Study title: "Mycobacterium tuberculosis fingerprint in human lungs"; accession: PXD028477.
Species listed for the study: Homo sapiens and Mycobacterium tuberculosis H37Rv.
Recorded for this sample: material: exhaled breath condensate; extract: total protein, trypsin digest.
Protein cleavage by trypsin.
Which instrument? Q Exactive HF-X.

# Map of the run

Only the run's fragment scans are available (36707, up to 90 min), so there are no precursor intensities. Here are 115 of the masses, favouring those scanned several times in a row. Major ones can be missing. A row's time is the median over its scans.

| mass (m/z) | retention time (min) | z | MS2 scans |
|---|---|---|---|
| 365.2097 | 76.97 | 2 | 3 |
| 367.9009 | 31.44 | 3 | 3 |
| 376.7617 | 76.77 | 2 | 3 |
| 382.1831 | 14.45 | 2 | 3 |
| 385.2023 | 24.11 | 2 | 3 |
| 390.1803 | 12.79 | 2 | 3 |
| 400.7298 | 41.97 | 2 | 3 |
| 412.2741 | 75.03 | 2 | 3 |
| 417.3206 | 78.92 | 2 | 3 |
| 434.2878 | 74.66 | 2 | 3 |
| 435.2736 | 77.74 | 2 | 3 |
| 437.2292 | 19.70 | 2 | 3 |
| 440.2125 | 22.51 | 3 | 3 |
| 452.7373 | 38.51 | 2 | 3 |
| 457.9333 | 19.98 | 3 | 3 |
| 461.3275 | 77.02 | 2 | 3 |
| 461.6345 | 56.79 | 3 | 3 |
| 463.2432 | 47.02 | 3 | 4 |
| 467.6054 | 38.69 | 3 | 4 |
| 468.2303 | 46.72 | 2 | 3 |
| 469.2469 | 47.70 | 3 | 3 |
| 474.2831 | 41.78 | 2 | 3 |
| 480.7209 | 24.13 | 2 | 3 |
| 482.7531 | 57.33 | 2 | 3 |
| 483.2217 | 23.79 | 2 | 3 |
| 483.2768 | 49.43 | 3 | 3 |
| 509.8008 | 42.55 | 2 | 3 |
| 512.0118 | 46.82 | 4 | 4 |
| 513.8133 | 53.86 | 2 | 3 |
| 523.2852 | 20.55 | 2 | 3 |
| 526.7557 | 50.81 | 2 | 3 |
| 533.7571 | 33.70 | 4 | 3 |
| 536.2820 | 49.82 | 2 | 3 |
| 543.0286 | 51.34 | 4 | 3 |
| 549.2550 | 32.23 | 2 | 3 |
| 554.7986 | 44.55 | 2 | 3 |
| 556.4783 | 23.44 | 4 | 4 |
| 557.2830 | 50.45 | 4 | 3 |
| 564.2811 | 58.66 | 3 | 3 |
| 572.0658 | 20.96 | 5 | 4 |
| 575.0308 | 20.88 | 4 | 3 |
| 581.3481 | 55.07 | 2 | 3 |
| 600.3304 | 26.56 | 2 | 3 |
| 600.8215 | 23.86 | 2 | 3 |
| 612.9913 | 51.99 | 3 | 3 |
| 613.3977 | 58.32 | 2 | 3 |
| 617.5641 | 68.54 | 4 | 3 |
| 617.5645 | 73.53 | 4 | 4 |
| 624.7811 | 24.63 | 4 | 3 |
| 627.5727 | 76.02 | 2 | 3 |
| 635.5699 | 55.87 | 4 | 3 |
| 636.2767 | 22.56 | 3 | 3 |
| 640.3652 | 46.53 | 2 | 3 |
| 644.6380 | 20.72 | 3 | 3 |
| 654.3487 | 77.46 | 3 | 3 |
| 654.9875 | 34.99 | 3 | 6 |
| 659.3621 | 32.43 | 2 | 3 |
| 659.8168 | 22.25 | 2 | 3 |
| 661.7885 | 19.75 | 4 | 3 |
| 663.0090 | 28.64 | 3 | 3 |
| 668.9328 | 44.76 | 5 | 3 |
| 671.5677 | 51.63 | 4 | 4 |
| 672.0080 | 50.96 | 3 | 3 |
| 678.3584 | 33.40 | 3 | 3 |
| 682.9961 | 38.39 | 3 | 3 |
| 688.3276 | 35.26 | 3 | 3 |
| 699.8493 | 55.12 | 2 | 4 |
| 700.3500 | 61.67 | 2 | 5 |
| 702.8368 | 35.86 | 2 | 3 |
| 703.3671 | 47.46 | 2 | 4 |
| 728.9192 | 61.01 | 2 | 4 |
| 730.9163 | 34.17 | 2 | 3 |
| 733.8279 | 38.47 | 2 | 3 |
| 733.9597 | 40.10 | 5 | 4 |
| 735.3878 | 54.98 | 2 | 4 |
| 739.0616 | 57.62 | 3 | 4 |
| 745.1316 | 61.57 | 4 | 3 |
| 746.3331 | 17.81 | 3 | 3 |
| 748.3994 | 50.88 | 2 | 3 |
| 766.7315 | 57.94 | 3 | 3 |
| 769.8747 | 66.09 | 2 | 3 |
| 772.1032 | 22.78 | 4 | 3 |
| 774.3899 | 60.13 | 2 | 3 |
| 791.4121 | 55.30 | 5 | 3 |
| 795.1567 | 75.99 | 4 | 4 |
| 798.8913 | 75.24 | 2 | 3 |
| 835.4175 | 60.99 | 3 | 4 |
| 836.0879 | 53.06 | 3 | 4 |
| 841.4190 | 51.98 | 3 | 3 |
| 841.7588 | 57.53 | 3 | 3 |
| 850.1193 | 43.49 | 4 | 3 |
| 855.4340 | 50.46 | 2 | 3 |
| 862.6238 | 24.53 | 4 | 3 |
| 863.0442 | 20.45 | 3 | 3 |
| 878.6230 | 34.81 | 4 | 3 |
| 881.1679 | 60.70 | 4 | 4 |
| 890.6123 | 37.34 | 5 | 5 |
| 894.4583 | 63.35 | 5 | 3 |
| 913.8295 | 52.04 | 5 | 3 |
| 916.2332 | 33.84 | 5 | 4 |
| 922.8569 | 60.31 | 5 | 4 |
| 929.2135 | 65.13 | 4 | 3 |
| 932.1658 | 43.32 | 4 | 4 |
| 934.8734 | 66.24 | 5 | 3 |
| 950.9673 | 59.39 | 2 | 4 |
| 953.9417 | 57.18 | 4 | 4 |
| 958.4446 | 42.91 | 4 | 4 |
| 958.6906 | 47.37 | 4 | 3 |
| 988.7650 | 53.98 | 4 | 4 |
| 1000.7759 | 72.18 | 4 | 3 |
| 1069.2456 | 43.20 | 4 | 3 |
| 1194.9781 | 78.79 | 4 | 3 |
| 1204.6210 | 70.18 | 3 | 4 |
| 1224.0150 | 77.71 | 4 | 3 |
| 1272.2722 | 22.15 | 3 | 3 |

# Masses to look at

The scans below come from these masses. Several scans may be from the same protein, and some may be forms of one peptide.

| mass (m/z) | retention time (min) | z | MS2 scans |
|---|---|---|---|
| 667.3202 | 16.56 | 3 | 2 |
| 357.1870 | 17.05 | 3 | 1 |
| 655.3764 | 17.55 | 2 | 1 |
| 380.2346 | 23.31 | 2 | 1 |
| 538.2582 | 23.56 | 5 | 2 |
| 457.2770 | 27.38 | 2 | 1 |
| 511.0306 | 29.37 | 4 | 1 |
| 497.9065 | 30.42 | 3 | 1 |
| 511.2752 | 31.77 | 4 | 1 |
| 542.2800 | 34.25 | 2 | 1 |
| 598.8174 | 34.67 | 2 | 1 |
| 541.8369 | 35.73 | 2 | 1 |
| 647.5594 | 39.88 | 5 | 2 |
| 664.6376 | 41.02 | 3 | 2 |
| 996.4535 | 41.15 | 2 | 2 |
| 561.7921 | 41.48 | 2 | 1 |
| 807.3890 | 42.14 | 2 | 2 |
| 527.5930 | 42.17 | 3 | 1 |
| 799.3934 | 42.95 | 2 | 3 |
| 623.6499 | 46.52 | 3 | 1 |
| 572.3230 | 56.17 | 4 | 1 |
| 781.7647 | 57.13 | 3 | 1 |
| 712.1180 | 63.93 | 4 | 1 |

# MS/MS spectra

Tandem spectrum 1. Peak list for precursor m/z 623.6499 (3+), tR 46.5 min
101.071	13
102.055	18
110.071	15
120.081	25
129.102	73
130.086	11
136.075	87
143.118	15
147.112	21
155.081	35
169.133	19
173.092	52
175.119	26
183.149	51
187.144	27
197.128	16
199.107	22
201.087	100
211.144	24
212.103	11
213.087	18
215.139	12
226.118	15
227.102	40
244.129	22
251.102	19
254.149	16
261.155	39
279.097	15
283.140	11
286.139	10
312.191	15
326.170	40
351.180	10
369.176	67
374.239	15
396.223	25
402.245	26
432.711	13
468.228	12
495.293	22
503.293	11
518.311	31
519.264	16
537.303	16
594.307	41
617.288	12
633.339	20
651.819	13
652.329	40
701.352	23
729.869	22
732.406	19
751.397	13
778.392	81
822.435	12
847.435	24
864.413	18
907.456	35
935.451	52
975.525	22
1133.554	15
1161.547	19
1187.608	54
Assigned peaks:
ion	m/z
y1 +R	175.119
y4 +IMV	518.311
y5 +D	633.339
y6 +V	732.406
y7 +D	847.435
y8 +K	975.525
y10 +PD	1187.608
y10^2	594.307
y11^2 +D	651.819
y12^2 +V	701.352
y13^2 +G	729.869
y14^2 +P	778.392
y14^3	519.264
b2 +AE	201.087
a2	173.092
internal-PGV	254.149
internal-PGVD	369.176
imm(E)	102.055
Peptide matches:
- AELPGVDPDKDVDIMVR [very high, 99%]

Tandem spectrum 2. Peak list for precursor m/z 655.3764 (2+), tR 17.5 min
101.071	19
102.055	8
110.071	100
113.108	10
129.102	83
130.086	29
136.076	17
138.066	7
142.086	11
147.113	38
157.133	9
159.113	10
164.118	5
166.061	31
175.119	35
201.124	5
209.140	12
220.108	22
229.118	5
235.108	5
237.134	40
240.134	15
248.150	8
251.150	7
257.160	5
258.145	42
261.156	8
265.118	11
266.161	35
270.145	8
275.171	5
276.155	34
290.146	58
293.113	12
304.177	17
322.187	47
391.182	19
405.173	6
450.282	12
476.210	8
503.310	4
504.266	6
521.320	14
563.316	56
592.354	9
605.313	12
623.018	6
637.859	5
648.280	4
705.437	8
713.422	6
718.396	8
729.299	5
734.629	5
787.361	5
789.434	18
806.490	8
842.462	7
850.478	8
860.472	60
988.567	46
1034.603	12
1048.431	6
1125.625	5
Assigned peaks:
ion	m/z
y1 +K	147.113
y2 +E	276.155
y3 +D	391.182
y4 +I	504.266
y5 +T	605.313
y6 +L	718.396
y7 +A	789.434
y8 +A	860.472
y9 +K	988.567
y10 +H	1125.625
y10^2	563.316
b3 +ALH	322.187
b4 +K	450.282
b5 +A	521.320
b6 +A	592.354
b7 +L	705.437
b8 +T	806.490
b10 +ID	1034.603
y1-H2O	129.102
y1-NH3	130.086
y2-H2O	258.145
y8-H2O	842.462
b3-H2O	304.177
b5-H2O	503.310
a2	157.133
internal-ID-CO	201.124
internal-ID	229.118
internal-LH	251.150
internal-HK	266.161
imm(E)	102.055
imm(H)	110.071
Peptide matches:
- ALHKAALTIDEK [very high, 99%]

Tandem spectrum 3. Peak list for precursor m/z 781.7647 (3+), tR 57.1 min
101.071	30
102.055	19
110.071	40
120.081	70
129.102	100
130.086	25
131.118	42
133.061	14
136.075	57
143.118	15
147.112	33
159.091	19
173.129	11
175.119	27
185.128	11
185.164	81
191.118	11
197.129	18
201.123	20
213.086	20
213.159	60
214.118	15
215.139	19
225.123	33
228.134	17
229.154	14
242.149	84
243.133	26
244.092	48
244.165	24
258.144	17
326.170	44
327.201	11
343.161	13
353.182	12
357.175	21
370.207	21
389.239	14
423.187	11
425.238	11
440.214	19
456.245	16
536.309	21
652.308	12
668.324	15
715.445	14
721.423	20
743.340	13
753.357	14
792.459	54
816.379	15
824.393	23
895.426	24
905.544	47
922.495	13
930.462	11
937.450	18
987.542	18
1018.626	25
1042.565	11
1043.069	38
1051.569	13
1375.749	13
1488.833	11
Assigned peaks:
ion	m/z
y1 +K	147.112
y3 +LE	389.239
y4 +F	536.309
y5 +K[Carbamidomethyl]	721.423
y6 +A	792.459
y7 +L	905.544
y8 +L	1018.626
y11 +NNE	1375.749
y12 +L	1488.833
y16^2	987.542
y17^2 +Q	1051.569
b2 +LQ	242.149
b3 +Q	370.207
y1-H2O	129.102
y1-NH3	130.086
y2-H2O	258.144
y15-NH3^2	922.495
y17-H2O^2	1042.565
y17-NH3^2	1043.069
b2-NH3	225.123
b3-NH3	353.182
internal-NEL	357.175
imm(Q)	101.071
imm(E)	102.055
imm(F)	120.081
Peptide matches:
- LQQLEDKLNNELLAK[Carbamidomethyl]FLEK [high, 90%]

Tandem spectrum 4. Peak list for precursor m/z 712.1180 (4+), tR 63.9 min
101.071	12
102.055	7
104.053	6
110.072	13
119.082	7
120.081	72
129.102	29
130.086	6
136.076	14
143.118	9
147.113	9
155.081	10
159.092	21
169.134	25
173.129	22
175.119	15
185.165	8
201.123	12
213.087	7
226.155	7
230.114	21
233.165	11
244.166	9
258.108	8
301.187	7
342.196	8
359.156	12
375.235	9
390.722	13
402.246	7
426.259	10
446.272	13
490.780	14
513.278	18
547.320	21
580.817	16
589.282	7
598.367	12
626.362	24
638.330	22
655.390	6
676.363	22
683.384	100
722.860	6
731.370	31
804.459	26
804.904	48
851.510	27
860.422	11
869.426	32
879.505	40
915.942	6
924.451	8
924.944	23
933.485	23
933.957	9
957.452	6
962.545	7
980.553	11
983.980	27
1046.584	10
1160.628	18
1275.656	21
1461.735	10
Assigned peaks:
ion	m/z
y1 +R	175.119
y3 +SL	375.235
y4 +A	446.272
y5 +T	547.320
y6 +E	676.363
y7 +K	804.459
y9 +LE	1046.584
y10 +N	1160.628
y10^2	580.817
y11 +D	1275.656
y11^2	638.330
y12 +W	1461.735
y12^2	731.370
y13^2 +F	804.904
y14^2 +E	869.426
y16^2 +TQ	983.980
b4	513.278
b5 +L	626.362
b6 +G	683.384
b6^2	342.196
b7^2 +P	390.722
b8 +V	879.505
b9 +T	980.553
b9^2	490.780
y12-NH3^2	722.860
y14-H2O^2	860.422
y15-H2O^2	924.451
y15-NH3^2	924.944
b2-NH3^2	120.081
b9-H2O	962.545
a5	598.367
a6	655.390
a8	851.510
internal-GP	155.081
internal-VT-CO	173.129
internal-VT	201.123
internal-TQ	230.114
internal-EQ	258.108
internal-TQE	359.156
imm(Q)	101.071
imm(E)	102.055
imm(W)	159.092
Peptide matches:
- VREQLGPVTQEFWDNLEKETASLR [very high, 99%]

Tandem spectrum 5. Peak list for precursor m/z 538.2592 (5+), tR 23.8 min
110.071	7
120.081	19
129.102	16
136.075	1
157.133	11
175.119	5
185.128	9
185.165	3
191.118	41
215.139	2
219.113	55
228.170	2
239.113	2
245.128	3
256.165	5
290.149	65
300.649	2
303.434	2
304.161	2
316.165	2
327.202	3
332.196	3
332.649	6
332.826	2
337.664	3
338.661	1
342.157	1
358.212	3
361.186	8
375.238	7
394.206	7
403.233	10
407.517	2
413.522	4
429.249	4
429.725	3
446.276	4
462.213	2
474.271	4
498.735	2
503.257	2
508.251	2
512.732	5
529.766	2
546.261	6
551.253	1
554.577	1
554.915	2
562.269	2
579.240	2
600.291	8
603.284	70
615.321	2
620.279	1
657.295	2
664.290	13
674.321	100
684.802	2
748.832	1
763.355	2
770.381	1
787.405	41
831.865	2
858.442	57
Assigned peaks:
ion	m/z
y1 +R	175.119
y5	664.290
y5^2	332.649
y6 +V	763.355
b2 +HT	239.113
b8^2	512.732
b8^3	342.157
b9^2 +V	562.269
b10^3 +D	413.522
y5-CH4SO	600.291
y5-CH4SO^2	300.649
imm(H)	110.071
imm(F)	120.081
Peptide matches:
- HTTERDFHVDEQTTVKVPM[Oxidation]MNR [low, 50%]
- HTTERDFHVDEQTTVKVPMM[Oxidation]NR [low, 40%]
Same sequence; the site is what is uncertain.

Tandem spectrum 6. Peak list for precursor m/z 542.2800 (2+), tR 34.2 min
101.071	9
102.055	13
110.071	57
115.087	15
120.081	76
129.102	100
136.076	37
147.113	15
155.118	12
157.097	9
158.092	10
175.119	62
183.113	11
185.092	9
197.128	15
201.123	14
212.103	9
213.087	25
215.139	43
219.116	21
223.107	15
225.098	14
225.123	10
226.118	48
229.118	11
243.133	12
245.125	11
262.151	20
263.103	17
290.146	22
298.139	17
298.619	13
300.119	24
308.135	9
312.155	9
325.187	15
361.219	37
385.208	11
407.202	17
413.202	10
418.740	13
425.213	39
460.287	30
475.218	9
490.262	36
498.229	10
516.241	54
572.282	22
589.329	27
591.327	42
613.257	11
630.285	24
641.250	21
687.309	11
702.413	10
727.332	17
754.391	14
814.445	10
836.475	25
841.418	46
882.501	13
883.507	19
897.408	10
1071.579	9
Assigned peaks:
ion	m/z
y1 +R	175.119
y2 +S	262.151
y3 +V	361.219
y4 +V	460.287
y5 +M	591.327
y6 +Y	754.391
y7 +S	841.418
b2 +EL	243.133
y1-NH3	158.092
y2-NH3	245.125
b2-H2O	225.123
b3-H2O	312.155
b4-H2O	475.218
a1	102.055
a2	215.139
imm(Y)	136.076
Peptide matches:
- ELSYMVVSR [very high, 99%]

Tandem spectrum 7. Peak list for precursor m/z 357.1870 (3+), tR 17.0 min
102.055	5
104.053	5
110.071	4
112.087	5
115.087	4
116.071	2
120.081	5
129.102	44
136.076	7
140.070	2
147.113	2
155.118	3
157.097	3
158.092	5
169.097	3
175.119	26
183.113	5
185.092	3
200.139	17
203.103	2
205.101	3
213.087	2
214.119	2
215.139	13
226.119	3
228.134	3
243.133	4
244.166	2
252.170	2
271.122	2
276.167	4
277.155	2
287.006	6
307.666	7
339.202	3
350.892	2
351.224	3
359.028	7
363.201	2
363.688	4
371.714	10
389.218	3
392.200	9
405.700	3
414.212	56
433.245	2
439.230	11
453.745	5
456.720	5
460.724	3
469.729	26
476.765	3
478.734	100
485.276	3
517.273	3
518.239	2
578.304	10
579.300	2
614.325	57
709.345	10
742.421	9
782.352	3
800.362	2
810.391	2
Assigned peaks:
ion	m/z
y1 +K	147.113
y7^2	478.734
b4	578.304
b5 +M	709.345
y1-H2O	129.102
y7-H2O^2	469.729
imm(M)	104.053
Peptide matches:
- LK[Hex]SSMVDK [very low, 15%]
- LKSSMVDK[Hex] [very low, 15%]
Same sequence; the site is what is uncertain.

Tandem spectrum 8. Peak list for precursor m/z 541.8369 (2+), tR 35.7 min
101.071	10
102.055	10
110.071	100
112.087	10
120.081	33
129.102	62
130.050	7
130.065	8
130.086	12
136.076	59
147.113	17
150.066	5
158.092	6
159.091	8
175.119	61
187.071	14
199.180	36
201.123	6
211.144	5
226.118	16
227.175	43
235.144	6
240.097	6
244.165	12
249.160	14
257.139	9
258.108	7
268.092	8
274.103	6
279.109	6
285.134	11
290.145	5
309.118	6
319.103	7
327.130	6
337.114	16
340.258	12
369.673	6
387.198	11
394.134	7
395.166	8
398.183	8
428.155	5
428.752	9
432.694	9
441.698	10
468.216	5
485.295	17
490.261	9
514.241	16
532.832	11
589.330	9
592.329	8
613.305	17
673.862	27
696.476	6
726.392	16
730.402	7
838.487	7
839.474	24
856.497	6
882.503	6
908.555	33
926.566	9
Assigned peaks:
ion	m/z
y1 +R	175.119
y2 +D	290.145
y3 +P	387.198
y7	856.497
y7^2	428.752
y8^2 +L	485.295
b2 +LL	227.175
b3 +L	340.258
b6 +LSR	696.476
b8 +PD	908.555
y1-NH3	158.092
y5-NH3	613.305
y6-NH3	726.392
y7-H2O	838.487
y7-NH3	839.474
a2	199.180
precursor-H2O^2	532.832
imm(R-NH3)	112.087
Peptide matches:
- LLLLSRPDR [very high, 99%]

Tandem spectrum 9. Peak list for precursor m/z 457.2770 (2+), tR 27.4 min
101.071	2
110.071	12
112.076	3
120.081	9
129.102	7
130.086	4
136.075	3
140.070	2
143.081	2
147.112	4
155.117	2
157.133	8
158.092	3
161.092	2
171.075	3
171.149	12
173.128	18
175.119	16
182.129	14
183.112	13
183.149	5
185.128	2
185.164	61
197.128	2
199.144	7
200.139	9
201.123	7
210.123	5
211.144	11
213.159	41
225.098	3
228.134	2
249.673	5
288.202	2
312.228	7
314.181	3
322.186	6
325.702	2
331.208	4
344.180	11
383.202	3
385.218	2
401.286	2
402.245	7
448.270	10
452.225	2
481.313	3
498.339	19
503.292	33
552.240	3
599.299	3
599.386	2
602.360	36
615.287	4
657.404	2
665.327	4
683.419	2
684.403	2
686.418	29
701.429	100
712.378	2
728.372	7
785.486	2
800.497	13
Assigned peaks:
ion	m/z
y1 +R	175.119
y2 +L	288.202
y3 +L	401.286
y4 +P	498.339
y4^2	249.673
y5 +T	599.386
y6 +S	686.418
y7 +V	785.486
b2 +QV	228.134
y1-NH3	158.092
y4-NH3	481.313
b2-H2O	210.123
a1	101.071
a2	200.139
precursor-H2O^2	448.270
Peptide matches:
- QVSTPLLR [very high, 99%]

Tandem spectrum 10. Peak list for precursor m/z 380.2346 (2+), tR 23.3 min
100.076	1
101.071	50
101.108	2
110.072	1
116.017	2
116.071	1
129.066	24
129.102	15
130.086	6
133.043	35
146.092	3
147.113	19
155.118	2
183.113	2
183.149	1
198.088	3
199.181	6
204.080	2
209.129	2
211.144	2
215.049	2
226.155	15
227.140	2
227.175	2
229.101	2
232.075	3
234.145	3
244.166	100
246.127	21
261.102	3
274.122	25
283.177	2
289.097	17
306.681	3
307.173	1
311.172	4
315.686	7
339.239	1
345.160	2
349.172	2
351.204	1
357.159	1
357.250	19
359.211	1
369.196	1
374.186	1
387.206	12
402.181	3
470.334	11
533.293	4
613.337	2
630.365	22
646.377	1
Assigned peaks:
ion	m/z
y1 +K	147.113
y2 +S	234.145
y3 +D	349.172
y5 +AI	533.293
y6 +I	646.377
b2 +LI	227.175
y1-H2O	129.102
y1-NH3	130.086
a2	199.181
imm(K)	101.108
Peptide matches:
- LIAIDSK [moderate, 75%]

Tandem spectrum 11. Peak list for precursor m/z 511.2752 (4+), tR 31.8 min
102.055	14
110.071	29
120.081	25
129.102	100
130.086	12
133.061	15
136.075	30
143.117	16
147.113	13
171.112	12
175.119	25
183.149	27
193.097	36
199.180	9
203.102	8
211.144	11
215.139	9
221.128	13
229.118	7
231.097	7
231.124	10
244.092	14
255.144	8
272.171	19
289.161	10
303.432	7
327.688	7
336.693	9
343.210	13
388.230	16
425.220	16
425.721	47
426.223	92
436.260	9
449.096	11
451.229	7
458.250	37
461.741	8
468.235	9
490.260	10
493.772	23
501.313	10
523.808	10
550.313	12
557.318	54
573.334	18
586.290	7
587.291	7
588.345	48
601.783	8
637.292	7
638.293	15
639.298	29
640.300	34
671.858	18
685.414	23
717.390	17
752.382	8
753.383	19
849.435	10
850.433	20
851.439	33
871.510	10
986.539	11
Assigned peaks:
ion	m/z
y1 +R	175.119
y2 +P	272.171
y3 +W	458.250
y4 +V	557.318
y5 +K	685.414
y5^2	343.210
y7 +SV	871.510
y7^2	436.260
y8 +D	986.539
y8^2	493.772
y9^2 +I	550.313
y11^2 +N[Deamidated]Q	671.858
b5	587.291
b10^2	586.290
y2-NH3	255.144
b4-H2O	468.235
a2	193.097
imm(H)	110.071
imm(Y)	136.075
Peptide matches:
- GYKHTLN[Deamidated]QIDSVKVWPR [moderate, 75%]
- GYKHTLNQ[Deamidated]IDSVKVWPR [very low, 25%]
Same sequence; the site is what is uncertain.

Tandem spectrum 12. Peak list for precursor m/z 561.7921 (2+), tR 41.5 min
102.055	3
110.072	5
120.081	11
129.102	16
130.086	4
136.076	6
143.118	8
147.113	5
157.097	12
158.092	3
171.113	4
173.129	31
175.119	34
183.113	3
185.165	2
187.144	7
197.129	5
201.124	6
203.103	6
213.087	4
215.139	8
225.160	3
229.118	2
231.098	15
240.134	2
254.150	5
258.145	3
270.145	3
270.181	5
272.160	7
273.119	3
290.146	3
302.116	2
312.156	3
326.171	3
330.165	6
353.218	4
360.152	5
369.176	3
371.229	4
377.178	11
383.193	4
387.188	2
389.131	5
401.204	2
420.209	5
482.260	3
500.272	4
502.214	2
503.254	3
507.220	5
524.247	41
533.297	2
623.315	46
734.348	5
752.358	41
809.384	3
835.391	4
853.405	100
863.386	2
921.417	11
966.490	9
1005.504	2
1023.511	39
Assigned peaks:
ion	m/z
y1 +R	175.119
y2 +D	290.146
y3 +S	377.178
y4 +F	524.247
y5 +V	623.315
y6 +E	752.358
y7 +T	853.405
y8 +I	966.490
y9 +G	1023.511
b2 +VG	157.097
b3 +I	270.181
b4 +T	371.229
b5 +E	500.272
y1-NH3	158.092
y2-NH3	273.119
y3-NH3	360.152
y4-NH3	507.220
y6-H2O	734.348
y7-H2O	835.391
y9-H2O	1005.504
y9-H2O^2	503.254
b4-H2O	353.218
b5-H2O	482.260
a2	129.102
internal-GI-CO	143.118
internal-GI	171.113
internal-IT-CO	187.144
internal-IT-H2O	197.129
internal-EV-CO	201.124
internal-TE-CO	203.103
internal-TE-H2O	213.087
internal-IT	215.139
internal-EV	229.118
internal-TE	231.098
internal-GIT-H2O	254.150
internal-GIT	272.160
internal-TEV-H2O	312.156
internal-TEV	330.165
internal-GITE	401.204
imm(E)	102.055
imm(F)	120.081
Peptide matches:
- VGITEVFSDR [very high, 99%]

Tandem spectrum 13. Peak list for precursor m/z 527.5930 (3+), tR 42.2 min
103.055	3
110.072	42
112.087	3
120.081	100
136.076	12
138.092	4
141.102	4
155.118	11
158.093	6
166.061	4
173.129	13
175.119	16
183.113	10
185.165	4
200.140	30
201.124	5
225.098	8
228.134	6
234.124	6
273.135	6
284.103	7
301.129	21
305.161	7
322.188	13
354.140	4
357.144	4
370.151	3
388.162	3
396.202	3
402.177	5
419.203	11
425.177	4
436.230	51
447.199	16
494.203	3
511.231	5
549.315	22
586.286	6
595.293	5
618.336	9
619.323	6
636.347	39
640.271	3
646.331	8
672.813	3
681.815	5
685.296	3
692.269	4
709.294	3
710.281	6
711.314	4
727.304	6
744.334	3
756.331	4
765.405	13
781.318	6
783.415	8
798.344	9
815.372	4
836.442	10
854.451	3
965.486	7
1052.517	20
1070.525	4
Assigned peaks:
ion	m/z
y1 +R	175.119
y2 +F	322.188
y3 +N	436.230
y4 +I	549.315
y5 +S	636.347
y6 +F	783.415
y7 +A	854.451
y9 +SE	1070.525
b4	511.231
b6 +SE	727.304
b7 +A	798.344
y1-NH3	158.093
y2-NH3	305.161
y3-NH3	419.203
y5-H2O	618.336
y5-NH3	619.323
y6-H2O	765.405
y7-H2O	836.442
y8-H2O	965.486
y9-H2O	1052.517
y10-H2O^2	595.293
b3-NH3	357.144
b4-NH3	494.203
b6-H2O	709.294
b6-NH3	710.281
b7-NH3	781.318
a2	183.113
internal-SI-CO	173.129
internal-IN-CO	200.140
internal-SI	201.124
internal-HS	225.098
internal-IN	228.134
internal-YH-CO	273.135
internal-YH	301.129
internal-HSE	354.140
internal-YHS-H2O	370.151
internal-YHS	388.162
internal-HSEA	425.177
imm(H)	110.072
imm(R-NH3)	112.087
imm(F)	120.081
imm(Y)	136.076
Peptide matches:
- N[Ammonia-loss]LYHSEAFSINFR [very low, 25%]

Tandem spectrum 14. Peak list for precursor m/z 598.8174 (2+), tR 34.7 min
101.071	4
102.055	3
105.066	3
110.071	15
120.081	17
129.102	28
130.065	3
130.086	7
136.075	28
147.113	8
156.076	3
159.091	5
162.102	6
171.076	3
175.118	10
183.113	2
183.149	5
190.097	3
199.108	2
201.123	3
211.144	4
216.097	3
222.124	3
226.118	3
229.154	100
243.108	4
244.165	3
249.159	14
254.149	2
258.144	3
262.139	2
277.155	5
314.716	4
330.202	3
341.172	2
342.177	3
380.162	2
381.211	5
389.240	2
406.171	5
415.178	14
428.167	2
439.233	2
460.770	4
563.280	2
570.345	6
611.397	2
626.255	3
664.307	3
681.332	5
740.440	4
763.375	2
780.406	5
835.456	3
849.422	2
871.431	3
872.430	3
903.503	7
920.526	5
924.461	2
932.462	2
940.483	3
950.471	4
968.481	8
Assigned peaks:
ion	m/z
y2 +PL	229.154
y3 +T	330.202
b3 +KFY	439.233
b5 +NQ	681.332
b5^2	341.172
b6 +V	780.406
b8 +ST	968.481
y2-H2O	211.144
b5-NH3	664.307
b6-NH3	763.375
b7-H2O	849.422
b8-H2O	950.471
a8	940.483
internal-TP	199.108
internal-NQ	243.108
internal-NQV	342.177
internal-YNQ	406.171
imm(Q)	101.071
imm(F)	120.081
imm(Y)	136.075
Peptide matches:
- KFYNQVSTPL [very high, 99%]

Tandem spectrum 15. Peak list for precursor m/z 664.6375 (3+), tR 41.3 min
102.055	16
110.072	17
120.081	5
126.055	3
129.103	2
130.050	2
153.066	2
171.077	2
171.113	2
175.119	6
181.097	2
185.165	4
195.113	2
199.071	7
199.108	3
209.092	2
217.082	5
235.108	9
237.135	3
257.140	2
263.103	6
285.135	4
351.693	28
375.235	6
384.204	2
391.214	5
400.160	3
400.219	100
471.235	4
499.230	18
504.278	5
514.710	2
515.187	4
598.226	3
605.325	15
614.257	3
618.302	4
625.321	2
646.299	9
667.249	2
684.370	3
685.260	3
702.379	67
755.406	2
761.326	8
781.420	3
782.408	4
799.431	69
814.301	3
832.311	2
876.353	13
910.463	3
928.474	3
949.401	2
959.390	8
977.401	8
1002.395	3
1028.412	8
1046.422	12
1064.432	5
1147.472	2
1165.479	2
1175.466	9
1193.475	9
Assigned peaks:
ion	m/z
y1 +R	175.119
y3 +TV	375.235
y4 +E	504.278
y5 +T	605.325
y6 +P	702.379
y6^2	351.693
y7 +P	799.431
y7^2	400.219
y8 +E	928.474
b2 +DF	263.103
b4 +VH	499.230
b5 +F	646.299
b6 +D	761.326
b7 +D	876.353
b8 +T	977.401
b9 +S	1064.432
b10 +E	1193.475
y6-H2O	684.370
y7-H2O	781.420
y7-NH3	782.408
y7-H2O^2	391.214
y8-H2O	910.463
b8-H2O	959.390
b9-H2O	1046.422
b10-H2O	1175.466
a2	235.108
a4	471.235
a5	618.302
a8	949.401
a10	1165.479
internal-PT-CO	171.113
internal-PT-H2O	181.097
internal-PP	195.113
internal-DT-H2O	199.071
internal-PT	199.108
internal-DT	217.082
internal-VH	237.135
internal-HF-CO	257.140
internal-HF	285.135
internal-FVH	384.204
internal-HFD	400.160
internal-HFDD	515.187
internal-PPTETV	625.321
imm(E)	102.055
imm(H)	110.072
imm(F)	120.081
Peptide matches:
- DFVHFDDTSEPPTETVR [very high, 99%]

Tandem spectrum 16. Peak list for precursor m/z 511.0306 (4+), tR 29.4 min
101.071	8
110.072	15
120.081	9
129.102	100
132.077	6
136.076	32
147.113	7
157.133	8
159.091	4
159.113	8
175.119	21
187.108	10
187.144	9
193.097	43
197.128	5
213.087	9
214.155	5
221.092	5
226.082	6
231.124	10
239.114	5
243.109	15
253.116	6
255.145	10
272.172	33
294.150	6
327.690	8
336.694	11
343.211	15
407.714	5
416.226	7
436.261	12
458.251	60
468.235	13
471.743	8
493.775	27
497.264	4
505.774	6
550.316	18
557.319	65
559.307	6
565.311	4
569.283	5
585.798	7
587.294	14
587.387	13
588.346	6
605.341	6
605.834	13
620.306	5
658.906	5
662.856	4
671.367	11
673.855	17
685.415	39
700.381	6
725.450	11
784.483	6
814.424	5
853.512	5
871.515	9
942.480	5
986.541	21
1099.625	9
Assigned peaks:
ion	m/z
y1 +R	175.119
y2 +P	272.172
y3 +W	458.251
y4 +V	557.319
y5 +K	685.415
y5^2	343.211
y6 +V	784.483
y7 +S	871.515
y7^2	436.261
y8 +D	986.541
y8^2	493.775
y9 +I	1099.625
y9^2	550.316
y11^2 +NQ	671.367
b2 +GY	221.092
b5 +KHT	587.294
b5^2	294.150
b6 +L	700.381
b7 +N	814.424
b7^2	407.714
b8 +Q	942.480
b8^2	471.743
b10^2 +ID	585.798
y2-NH3	255.145
y7-H2O	853.512
y10-H2O^2	605.341
y10-NH3^2	605.834
y11-NH3^2	662.856
b4-H2O	468.235
b5-H2O	569.283
b11-H2O^2	620.306
a2	193.097
internal-SV-CO	159.113
internal-SV	187.108
internal-HT	239.114
internal-NQ	243.109
imm(Q)	101.071
imm(H)	110.072
imm(Y)	136.076
imm(W)	159.091
Peptide matches:
- GYKHTLNQIDSVKVWPR [very high, 99%]

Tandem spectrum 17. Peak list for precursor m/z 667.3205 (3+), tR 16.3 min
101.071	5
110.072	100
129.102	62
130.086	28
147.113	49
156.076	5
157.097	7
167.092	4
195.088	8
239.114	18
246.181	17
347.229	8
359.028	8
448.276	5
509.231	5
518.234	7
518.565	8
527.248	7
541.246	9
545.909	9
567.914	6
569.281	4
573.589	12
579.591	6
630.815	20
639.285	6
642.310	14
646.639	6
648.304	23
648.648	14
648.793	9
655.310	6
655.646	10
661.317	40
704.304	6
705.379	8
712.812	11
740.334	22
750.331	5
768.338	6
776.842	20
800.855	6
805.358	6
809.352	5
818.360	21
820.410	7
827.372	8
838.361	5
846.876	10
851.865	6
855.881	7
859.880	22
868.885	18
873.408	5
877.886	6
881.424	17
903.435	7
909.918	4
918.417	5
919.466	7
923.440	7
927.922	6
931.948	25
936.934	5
Assigned peaks:
ion	m/z
y1 +K	147.113
y2 +V	246.181
y3 +T	347.229
y4 +T	448.276
y6 +EQ	705.379
y7 +D	820.410
y8 +V	919.466
y10^2 +FH[Carbamidomethyl]	630.815
y14^2	881.424
y15^2 +T	931.948
b2 +HT	239.114
b6	740.334
b8^2 +FH[Carbamidomethyl]	541.246
b11^2 +VDE	712.812
b12^2 +Q	776.842
b13^2 +T	827.372
b14^2 +T	877.886
y1-H2O	129.102
y1-NH3	130.086
y15-NH3^2	923.440
b10-H2O^2	639.285
b11-NH3^2	704.304
b12-NH3^2	768.338
b13-H2O^2	818.360
b14-H2O^2	868.885
b15-H2O^2	918.417
precursor-H2O^3	661.317
imm(Q)	101.071
imm(H)	110.072
Peptide matches:
- HTTERDFH[Carbamidomethyl]VDEQTTVK [moderate, 75%]

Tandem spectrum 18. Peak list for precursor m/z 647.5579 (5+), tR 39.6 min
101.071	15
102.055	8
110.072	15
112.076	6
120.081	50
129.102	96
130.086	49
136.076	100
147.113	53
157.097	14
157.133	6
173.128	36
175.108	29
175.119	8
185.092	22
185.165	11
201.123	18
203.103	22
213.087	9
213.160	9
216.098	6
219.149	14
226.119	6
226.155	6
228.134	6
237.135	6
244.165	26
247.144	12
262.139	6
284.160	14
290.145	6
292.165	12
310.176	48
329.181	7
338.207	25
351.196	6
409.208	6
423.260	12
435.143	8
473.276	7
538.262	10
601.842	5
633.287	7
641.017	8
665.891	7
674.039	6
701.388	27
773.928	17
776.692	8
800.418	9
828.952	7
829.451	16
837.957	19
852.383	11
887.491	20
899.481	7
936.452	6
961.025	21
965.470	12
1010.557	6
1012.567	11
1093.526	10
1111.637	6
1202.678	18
Assigned peaks:
ion	m/z
y1 +K	147.113
y6	701.388
y6^2	351.196
y10	1202.678
y10^2	601.842
y11^2 +K	665.891
y13^2 +TD	773.928
y14^2 +Q	837.957
y15^2 +V	887.491
y16^2 +F	961.025
y16^3	641.017
y17^2 +V	1010.557
y17^3	674.039
b2 +TT	203.103
y1-H2O	129.102
y1-NH3	130.086
y14-H2O^2	828.952
y14-NH3^2	829.451
b2-H2O	185.092
b3-H2O	284.160
a2	175.108
internal-TV-CO	173.128
internal-VL-CO	185.165
internal-TV	201.123
internal-VL	213.160
internal-VF-CO	219.149
internal-KP	226.155
internal-VQ	228.134
internal-VF	247.144
internal-YK	292.165
internal-VQT	329.181
imm(Q)	101.071
imm(E)	102.055
imm(F)	120.081
imm(Y)	136.076
Peptide matches:
- TTVLVKNEESLVFVQTDKPIYKPEQTVK [high, 90%]

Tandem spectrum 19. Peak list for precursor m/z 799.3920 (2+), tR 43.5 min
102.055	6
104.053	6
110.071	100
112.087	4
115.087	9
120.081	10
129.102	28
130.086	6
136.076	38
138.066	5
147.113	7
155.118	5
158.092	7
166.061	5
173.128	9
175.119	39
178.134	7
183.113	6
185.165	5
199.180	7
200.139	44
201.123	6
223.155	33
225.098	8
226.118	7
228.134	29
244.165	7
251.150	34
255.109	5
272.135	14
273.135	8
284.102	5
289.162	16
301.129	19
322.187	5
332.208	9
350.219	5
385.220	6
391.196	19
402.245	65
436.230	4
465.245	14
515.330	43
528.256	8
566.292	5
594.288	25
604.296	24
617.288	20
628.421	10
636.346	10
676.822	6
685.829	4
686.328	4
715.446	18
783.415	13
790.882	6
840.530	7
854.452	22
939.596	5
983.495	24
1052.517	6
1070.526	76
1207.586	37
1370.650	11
Assigned peaks:
ion	m/z
y1 +R	175.119
y2 +F	322.187
y3 +N	436.230
y5 +SI	636.346
y6 +F	783.415
y7 +A	854.452
y8 +E	983.495
y9 +S	1070.526
y10 +H	1207.586
y10^2	604.296
y11 +Y	1370.650
y11^2	685.829
b2 +NL	228.134
b3 +Y	391.196
b4 +H	528.256
y1-NH3	158.092
y9-H2O	1052.517
y11-H2O^2	676.822
a2	200.139
precursor-NH3^2	790.882
internal-SI-CO	173.128
internal-SI-H2O	183.113
internal-SI	201.123
internal-HS	225.098
internal-YH-CO	273.135
internal-YH	301.129
imm(E)	102.055
imm(H)	110.071
imm(R-NH3)	112.087
imm(F)	120.081
imm(Y)	136.076
y11^2+i	686.328
Peptide matches:
- NLYHSEAFSINFR [very high, 99%]

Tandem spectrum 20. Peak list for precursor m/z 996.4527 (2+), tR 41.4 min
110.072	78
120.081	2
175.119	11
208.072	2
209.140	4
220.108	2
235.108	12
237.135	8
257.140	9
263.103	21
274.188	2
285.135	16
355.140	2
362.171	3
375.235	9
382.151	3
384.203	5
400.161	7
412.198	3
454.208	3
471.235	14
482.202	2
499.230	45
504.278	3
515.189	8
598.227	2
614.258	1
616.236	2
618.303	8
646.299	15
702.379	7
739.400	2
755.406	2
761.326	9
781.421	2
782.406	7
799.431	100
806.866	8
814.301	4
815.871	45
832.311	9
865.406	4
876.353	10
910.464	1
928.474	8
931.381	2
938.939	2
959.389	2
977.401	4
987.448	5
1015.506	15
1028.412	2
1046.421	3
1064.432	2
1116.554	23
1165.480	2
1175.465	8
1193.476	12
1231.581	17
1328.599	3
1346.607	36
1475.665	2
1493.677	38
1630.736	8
The same neutral mass as scan 15, at another charge and at about the same time. Recurring here: scan 15's b9, b10, y1, y3, y4, y6, y7 and y8.
Assigned peaks:
ion	m/z
y1 +R	175.119
y2 +V	274.188
y3 +T	375.235
y4 +E	504.278
y6 +PT	702.379
y7 +P	799.431
y8 +E	928.474
y9 +S	1015.506
y10 +T	1116.554
y11 +D	1231.581
y12 +D	1346.607
y13 +F	1493.677
y14 +H	1630.736
y14^2	815.871
y15^2 +V	865.406
y16^2 +F	938.939
b2 +DF	263.103
b3 +V	362.171
b4 +H	499.230
b5 +F	646.299
b6 +D	761.326
b7 +D	876.353
b8 +T	977.401
b9 +S	1064.432
b10 +E	1193.476
y7-H2O	781.421
y7-NH3	782.406
y8-H2O	910.464
y12-H2O	1328.599
y13-H2O	1475.665
y14-H2O^2	806.866
b8-H2O	959.389
b9-H2O	1046.421
b10-H2O	1175.465
a2	235.108
a4	471.235
a5	618.303
a10	1165.480
precursor-H2O^2	987.448
internal-VH-CO	209.140
internal-VH	237.135
internal-HF-CO	257.140
internal-HF	285.135
internal-FVH	384.203
internal-HFD	400.161
internal-HFDD	515.189
imm(H)	110.072
imm(F)	120.081
Peptide matches:
- DFVHFDDTSEPPTETVR [very high, 99%]

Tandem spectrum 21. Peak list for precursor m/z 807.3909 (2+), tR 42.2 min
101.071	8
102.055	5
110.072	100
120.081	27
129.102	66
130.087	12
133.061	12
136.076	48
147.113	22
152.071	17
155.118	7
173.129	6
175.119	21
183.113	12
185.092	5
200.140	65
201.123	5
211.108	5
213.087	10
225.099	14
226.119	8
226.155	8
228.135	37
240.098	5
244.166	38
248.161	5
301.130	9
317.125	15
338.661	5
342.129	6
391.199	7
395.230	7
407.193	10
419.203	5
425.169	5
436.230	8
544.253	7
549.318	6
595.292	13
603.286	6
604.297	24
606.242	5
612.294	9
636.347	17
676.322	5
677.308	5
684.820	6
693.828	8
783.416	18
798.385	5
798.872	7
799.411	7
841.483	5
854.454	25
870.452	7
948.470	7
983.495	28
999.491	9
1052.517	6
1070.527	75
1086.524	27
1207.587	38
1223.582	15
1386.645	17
Against scan 19, this peptide measures about 16.00 Da heavier. The peaks in common include scan 19's b3, y1, y3, y5, y6, y7, y8 and y9. Moved by the same mass, divided by the ion's charge: scan 19's b4 to 544.253, y10 to 1223.582, y10^2 to 612.294, y11 to 1386.645, y11^2 to 693.828.
Assigned peaks:
ion	m/z
y1 +R	175.119
y3 +NF	436.230
y4 +I	549.318
y5 +S	636.347
y6 +F	783.416
y7 +A	854.454
y8 +E	983.495
y9 +S	1070.527
y10 +H[Oxidation]	1223.582
y10^2	612.294
y11 +Y	1386.645
y11^2	693.828
b2 +NL	228.135
b3 +Y	391.199
b4 +H[Oxidation]	544.253
y3-NH3	419.203
y9-H2O	1052.517
y10-H2O^2	603.286
y11-H2O^2	684.820
b2-NH3	211.108
a2	200.140
precursor-H2O^2	798.385
precursor-NH3^2	798.872
internal-SI-CO	173.129
internal-SI-H2O	183.113
internal-SI	201.123
internal-YH[Oxidation]	317.125
imm(E)	102.055
imm(H)	110.072
imm(F)	120.081
imm(Y)	136.076
Peptide matches:
- NLYH[Oxidation]SEAFSINFR [moderate, 70%]

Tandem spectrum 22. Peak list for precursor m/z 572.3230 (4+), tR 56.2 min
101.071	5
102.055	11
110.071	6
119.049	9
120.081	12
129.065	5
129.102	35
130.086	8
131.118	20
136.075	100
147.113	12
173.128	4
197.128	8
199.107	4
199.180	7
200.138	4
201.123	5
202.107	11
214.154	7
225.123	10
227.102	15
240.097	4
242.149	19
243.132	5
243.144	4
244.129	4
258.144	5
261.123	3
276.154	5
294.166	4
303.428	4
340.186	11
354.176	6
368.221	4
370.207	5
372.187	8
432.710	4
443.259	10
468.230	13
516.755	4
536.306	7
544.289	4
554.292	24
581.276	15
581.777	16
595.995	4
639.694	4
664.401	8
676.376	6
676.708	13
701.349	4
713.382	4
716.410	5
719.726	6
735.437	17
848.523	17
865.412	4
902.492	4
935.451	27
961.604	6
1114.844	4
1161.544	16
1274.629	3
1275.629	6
Relative to scan 3, this peptide measures about 57.01 Da lighter. The peaks in common include that scan's b2, b3, y1 and y4. Shifted by that mass: that scan's y5 to 664.401, y6 to 735.437, y7 to 848.523, y8 to 961.604.
Assigned peaks:
ion	m/z
y1 +K	147.113
y2 +E	276.154
y4 +FL	536.306
y5 +K	664.401
y6 +A	735.437
y6^2	368.221
y7 +L	848.523
y8 +L	961.604
y12^2	716.410
y15^2 +EDK	902.492
y16^3 +L	639.694
b2 +LQ	242.149
b3 +Q	370.207
y1-H2O	129.102
y1-NH3	130.086
y2-H2O	258.144
b2-NH3	225.123
a2	214.154
imm(Q)	101.071
imm(E)	102.055
imm(F)	120.081
Peptide matches:
- LQQLEDKLNNELLAKFLEK [very high, 99%]

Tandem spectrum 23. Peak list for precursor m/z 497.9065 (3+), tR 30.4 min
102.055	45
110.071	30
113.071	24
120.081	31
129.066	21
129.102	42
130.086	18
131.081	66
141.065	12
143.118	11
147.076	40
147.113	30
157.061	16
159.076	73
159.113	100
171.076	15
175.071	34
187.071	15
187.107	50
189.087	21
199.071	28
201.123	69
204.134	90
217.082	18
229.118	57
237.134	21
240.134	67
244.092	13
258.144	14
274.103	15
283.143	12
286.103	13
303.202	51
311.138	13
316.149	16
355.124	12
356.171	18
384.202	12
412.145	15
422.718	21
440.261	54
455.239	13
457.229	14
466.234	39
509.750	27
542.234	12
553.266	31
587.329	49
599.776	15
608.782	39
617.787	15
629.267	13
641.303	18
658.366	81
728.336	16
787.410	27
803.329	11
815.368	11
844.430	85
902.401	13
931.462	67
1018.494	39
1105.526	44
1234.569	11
Assigned peaks: -
Peptide matches: no confident match

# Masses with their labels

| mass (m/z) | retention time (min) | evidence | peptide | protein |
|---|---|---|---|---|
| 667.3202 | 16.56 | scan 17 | HTTERDFH[Carbamidomethyl]VDEQTTVK (uncertain) | - |
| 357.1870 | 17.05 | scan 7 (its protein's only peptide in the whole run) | LK[Hex]SSMVDK (only a guess) | F5, if the peptide is right (rests on one peptide) |
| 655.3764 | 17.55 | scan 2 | ALHKAALTIDEK | - |
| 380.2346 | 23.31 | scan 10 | LIAIDSK (uncertain) | - |
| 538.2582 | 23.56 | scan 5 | HTTERDFHVDEQTTVKVPM[Oxidation]MNR (site uncertain) | - |
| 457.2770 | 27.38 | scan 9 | QVSTPLLR | - |
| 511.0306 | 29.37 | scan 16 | GYKHTLNQIDSVKVWPR | - |
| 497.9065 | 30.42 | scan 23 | not assigned | - |
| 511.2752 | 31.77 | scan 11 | GYKHTLN[Deamidated]QIDSVKVWPR (site uncertain) | - |
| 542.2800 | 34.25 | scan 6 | ELSYMVVSR | - |
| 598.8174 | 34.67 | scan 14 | KFYNQVSTPL | - |
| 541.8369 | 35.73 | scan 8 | LLLLSRPDR | - |
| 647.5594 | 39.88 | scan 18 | TTVLVKNEESLVFVQTDKPIYKPEQTVK | - |
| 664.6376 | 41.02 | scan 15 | DFVHFDDTSEPPTETVR | - |
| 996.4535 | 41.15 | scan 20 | DFVHFDDTSEPPTETVR | - |
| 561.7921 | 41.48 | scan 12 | VGITEVFSDR | - |
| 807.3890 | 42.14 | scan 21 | NLYH[Oxidation]SEAFSINFR (uncertain) | - |
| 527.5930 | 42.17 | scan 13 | N[Ammonia-loss]LYHSEAFSINFR (only a guess) | - |
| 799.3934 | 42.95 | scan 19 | NLYHSEAFSINFR | - |
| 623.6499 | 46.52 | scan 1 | AELPGVDPDKDVDIMVR | hspX |
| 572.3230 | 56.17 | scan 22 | LQQLEDKLNNELLAKFLEK | - |
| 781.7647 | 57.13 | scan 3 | LQQLEDKLNNELLAK[Carbamidomethyl]FLEK | - |
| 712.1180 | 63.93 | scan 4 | VREQLGPVTQEFWDNLEKETASLR | - |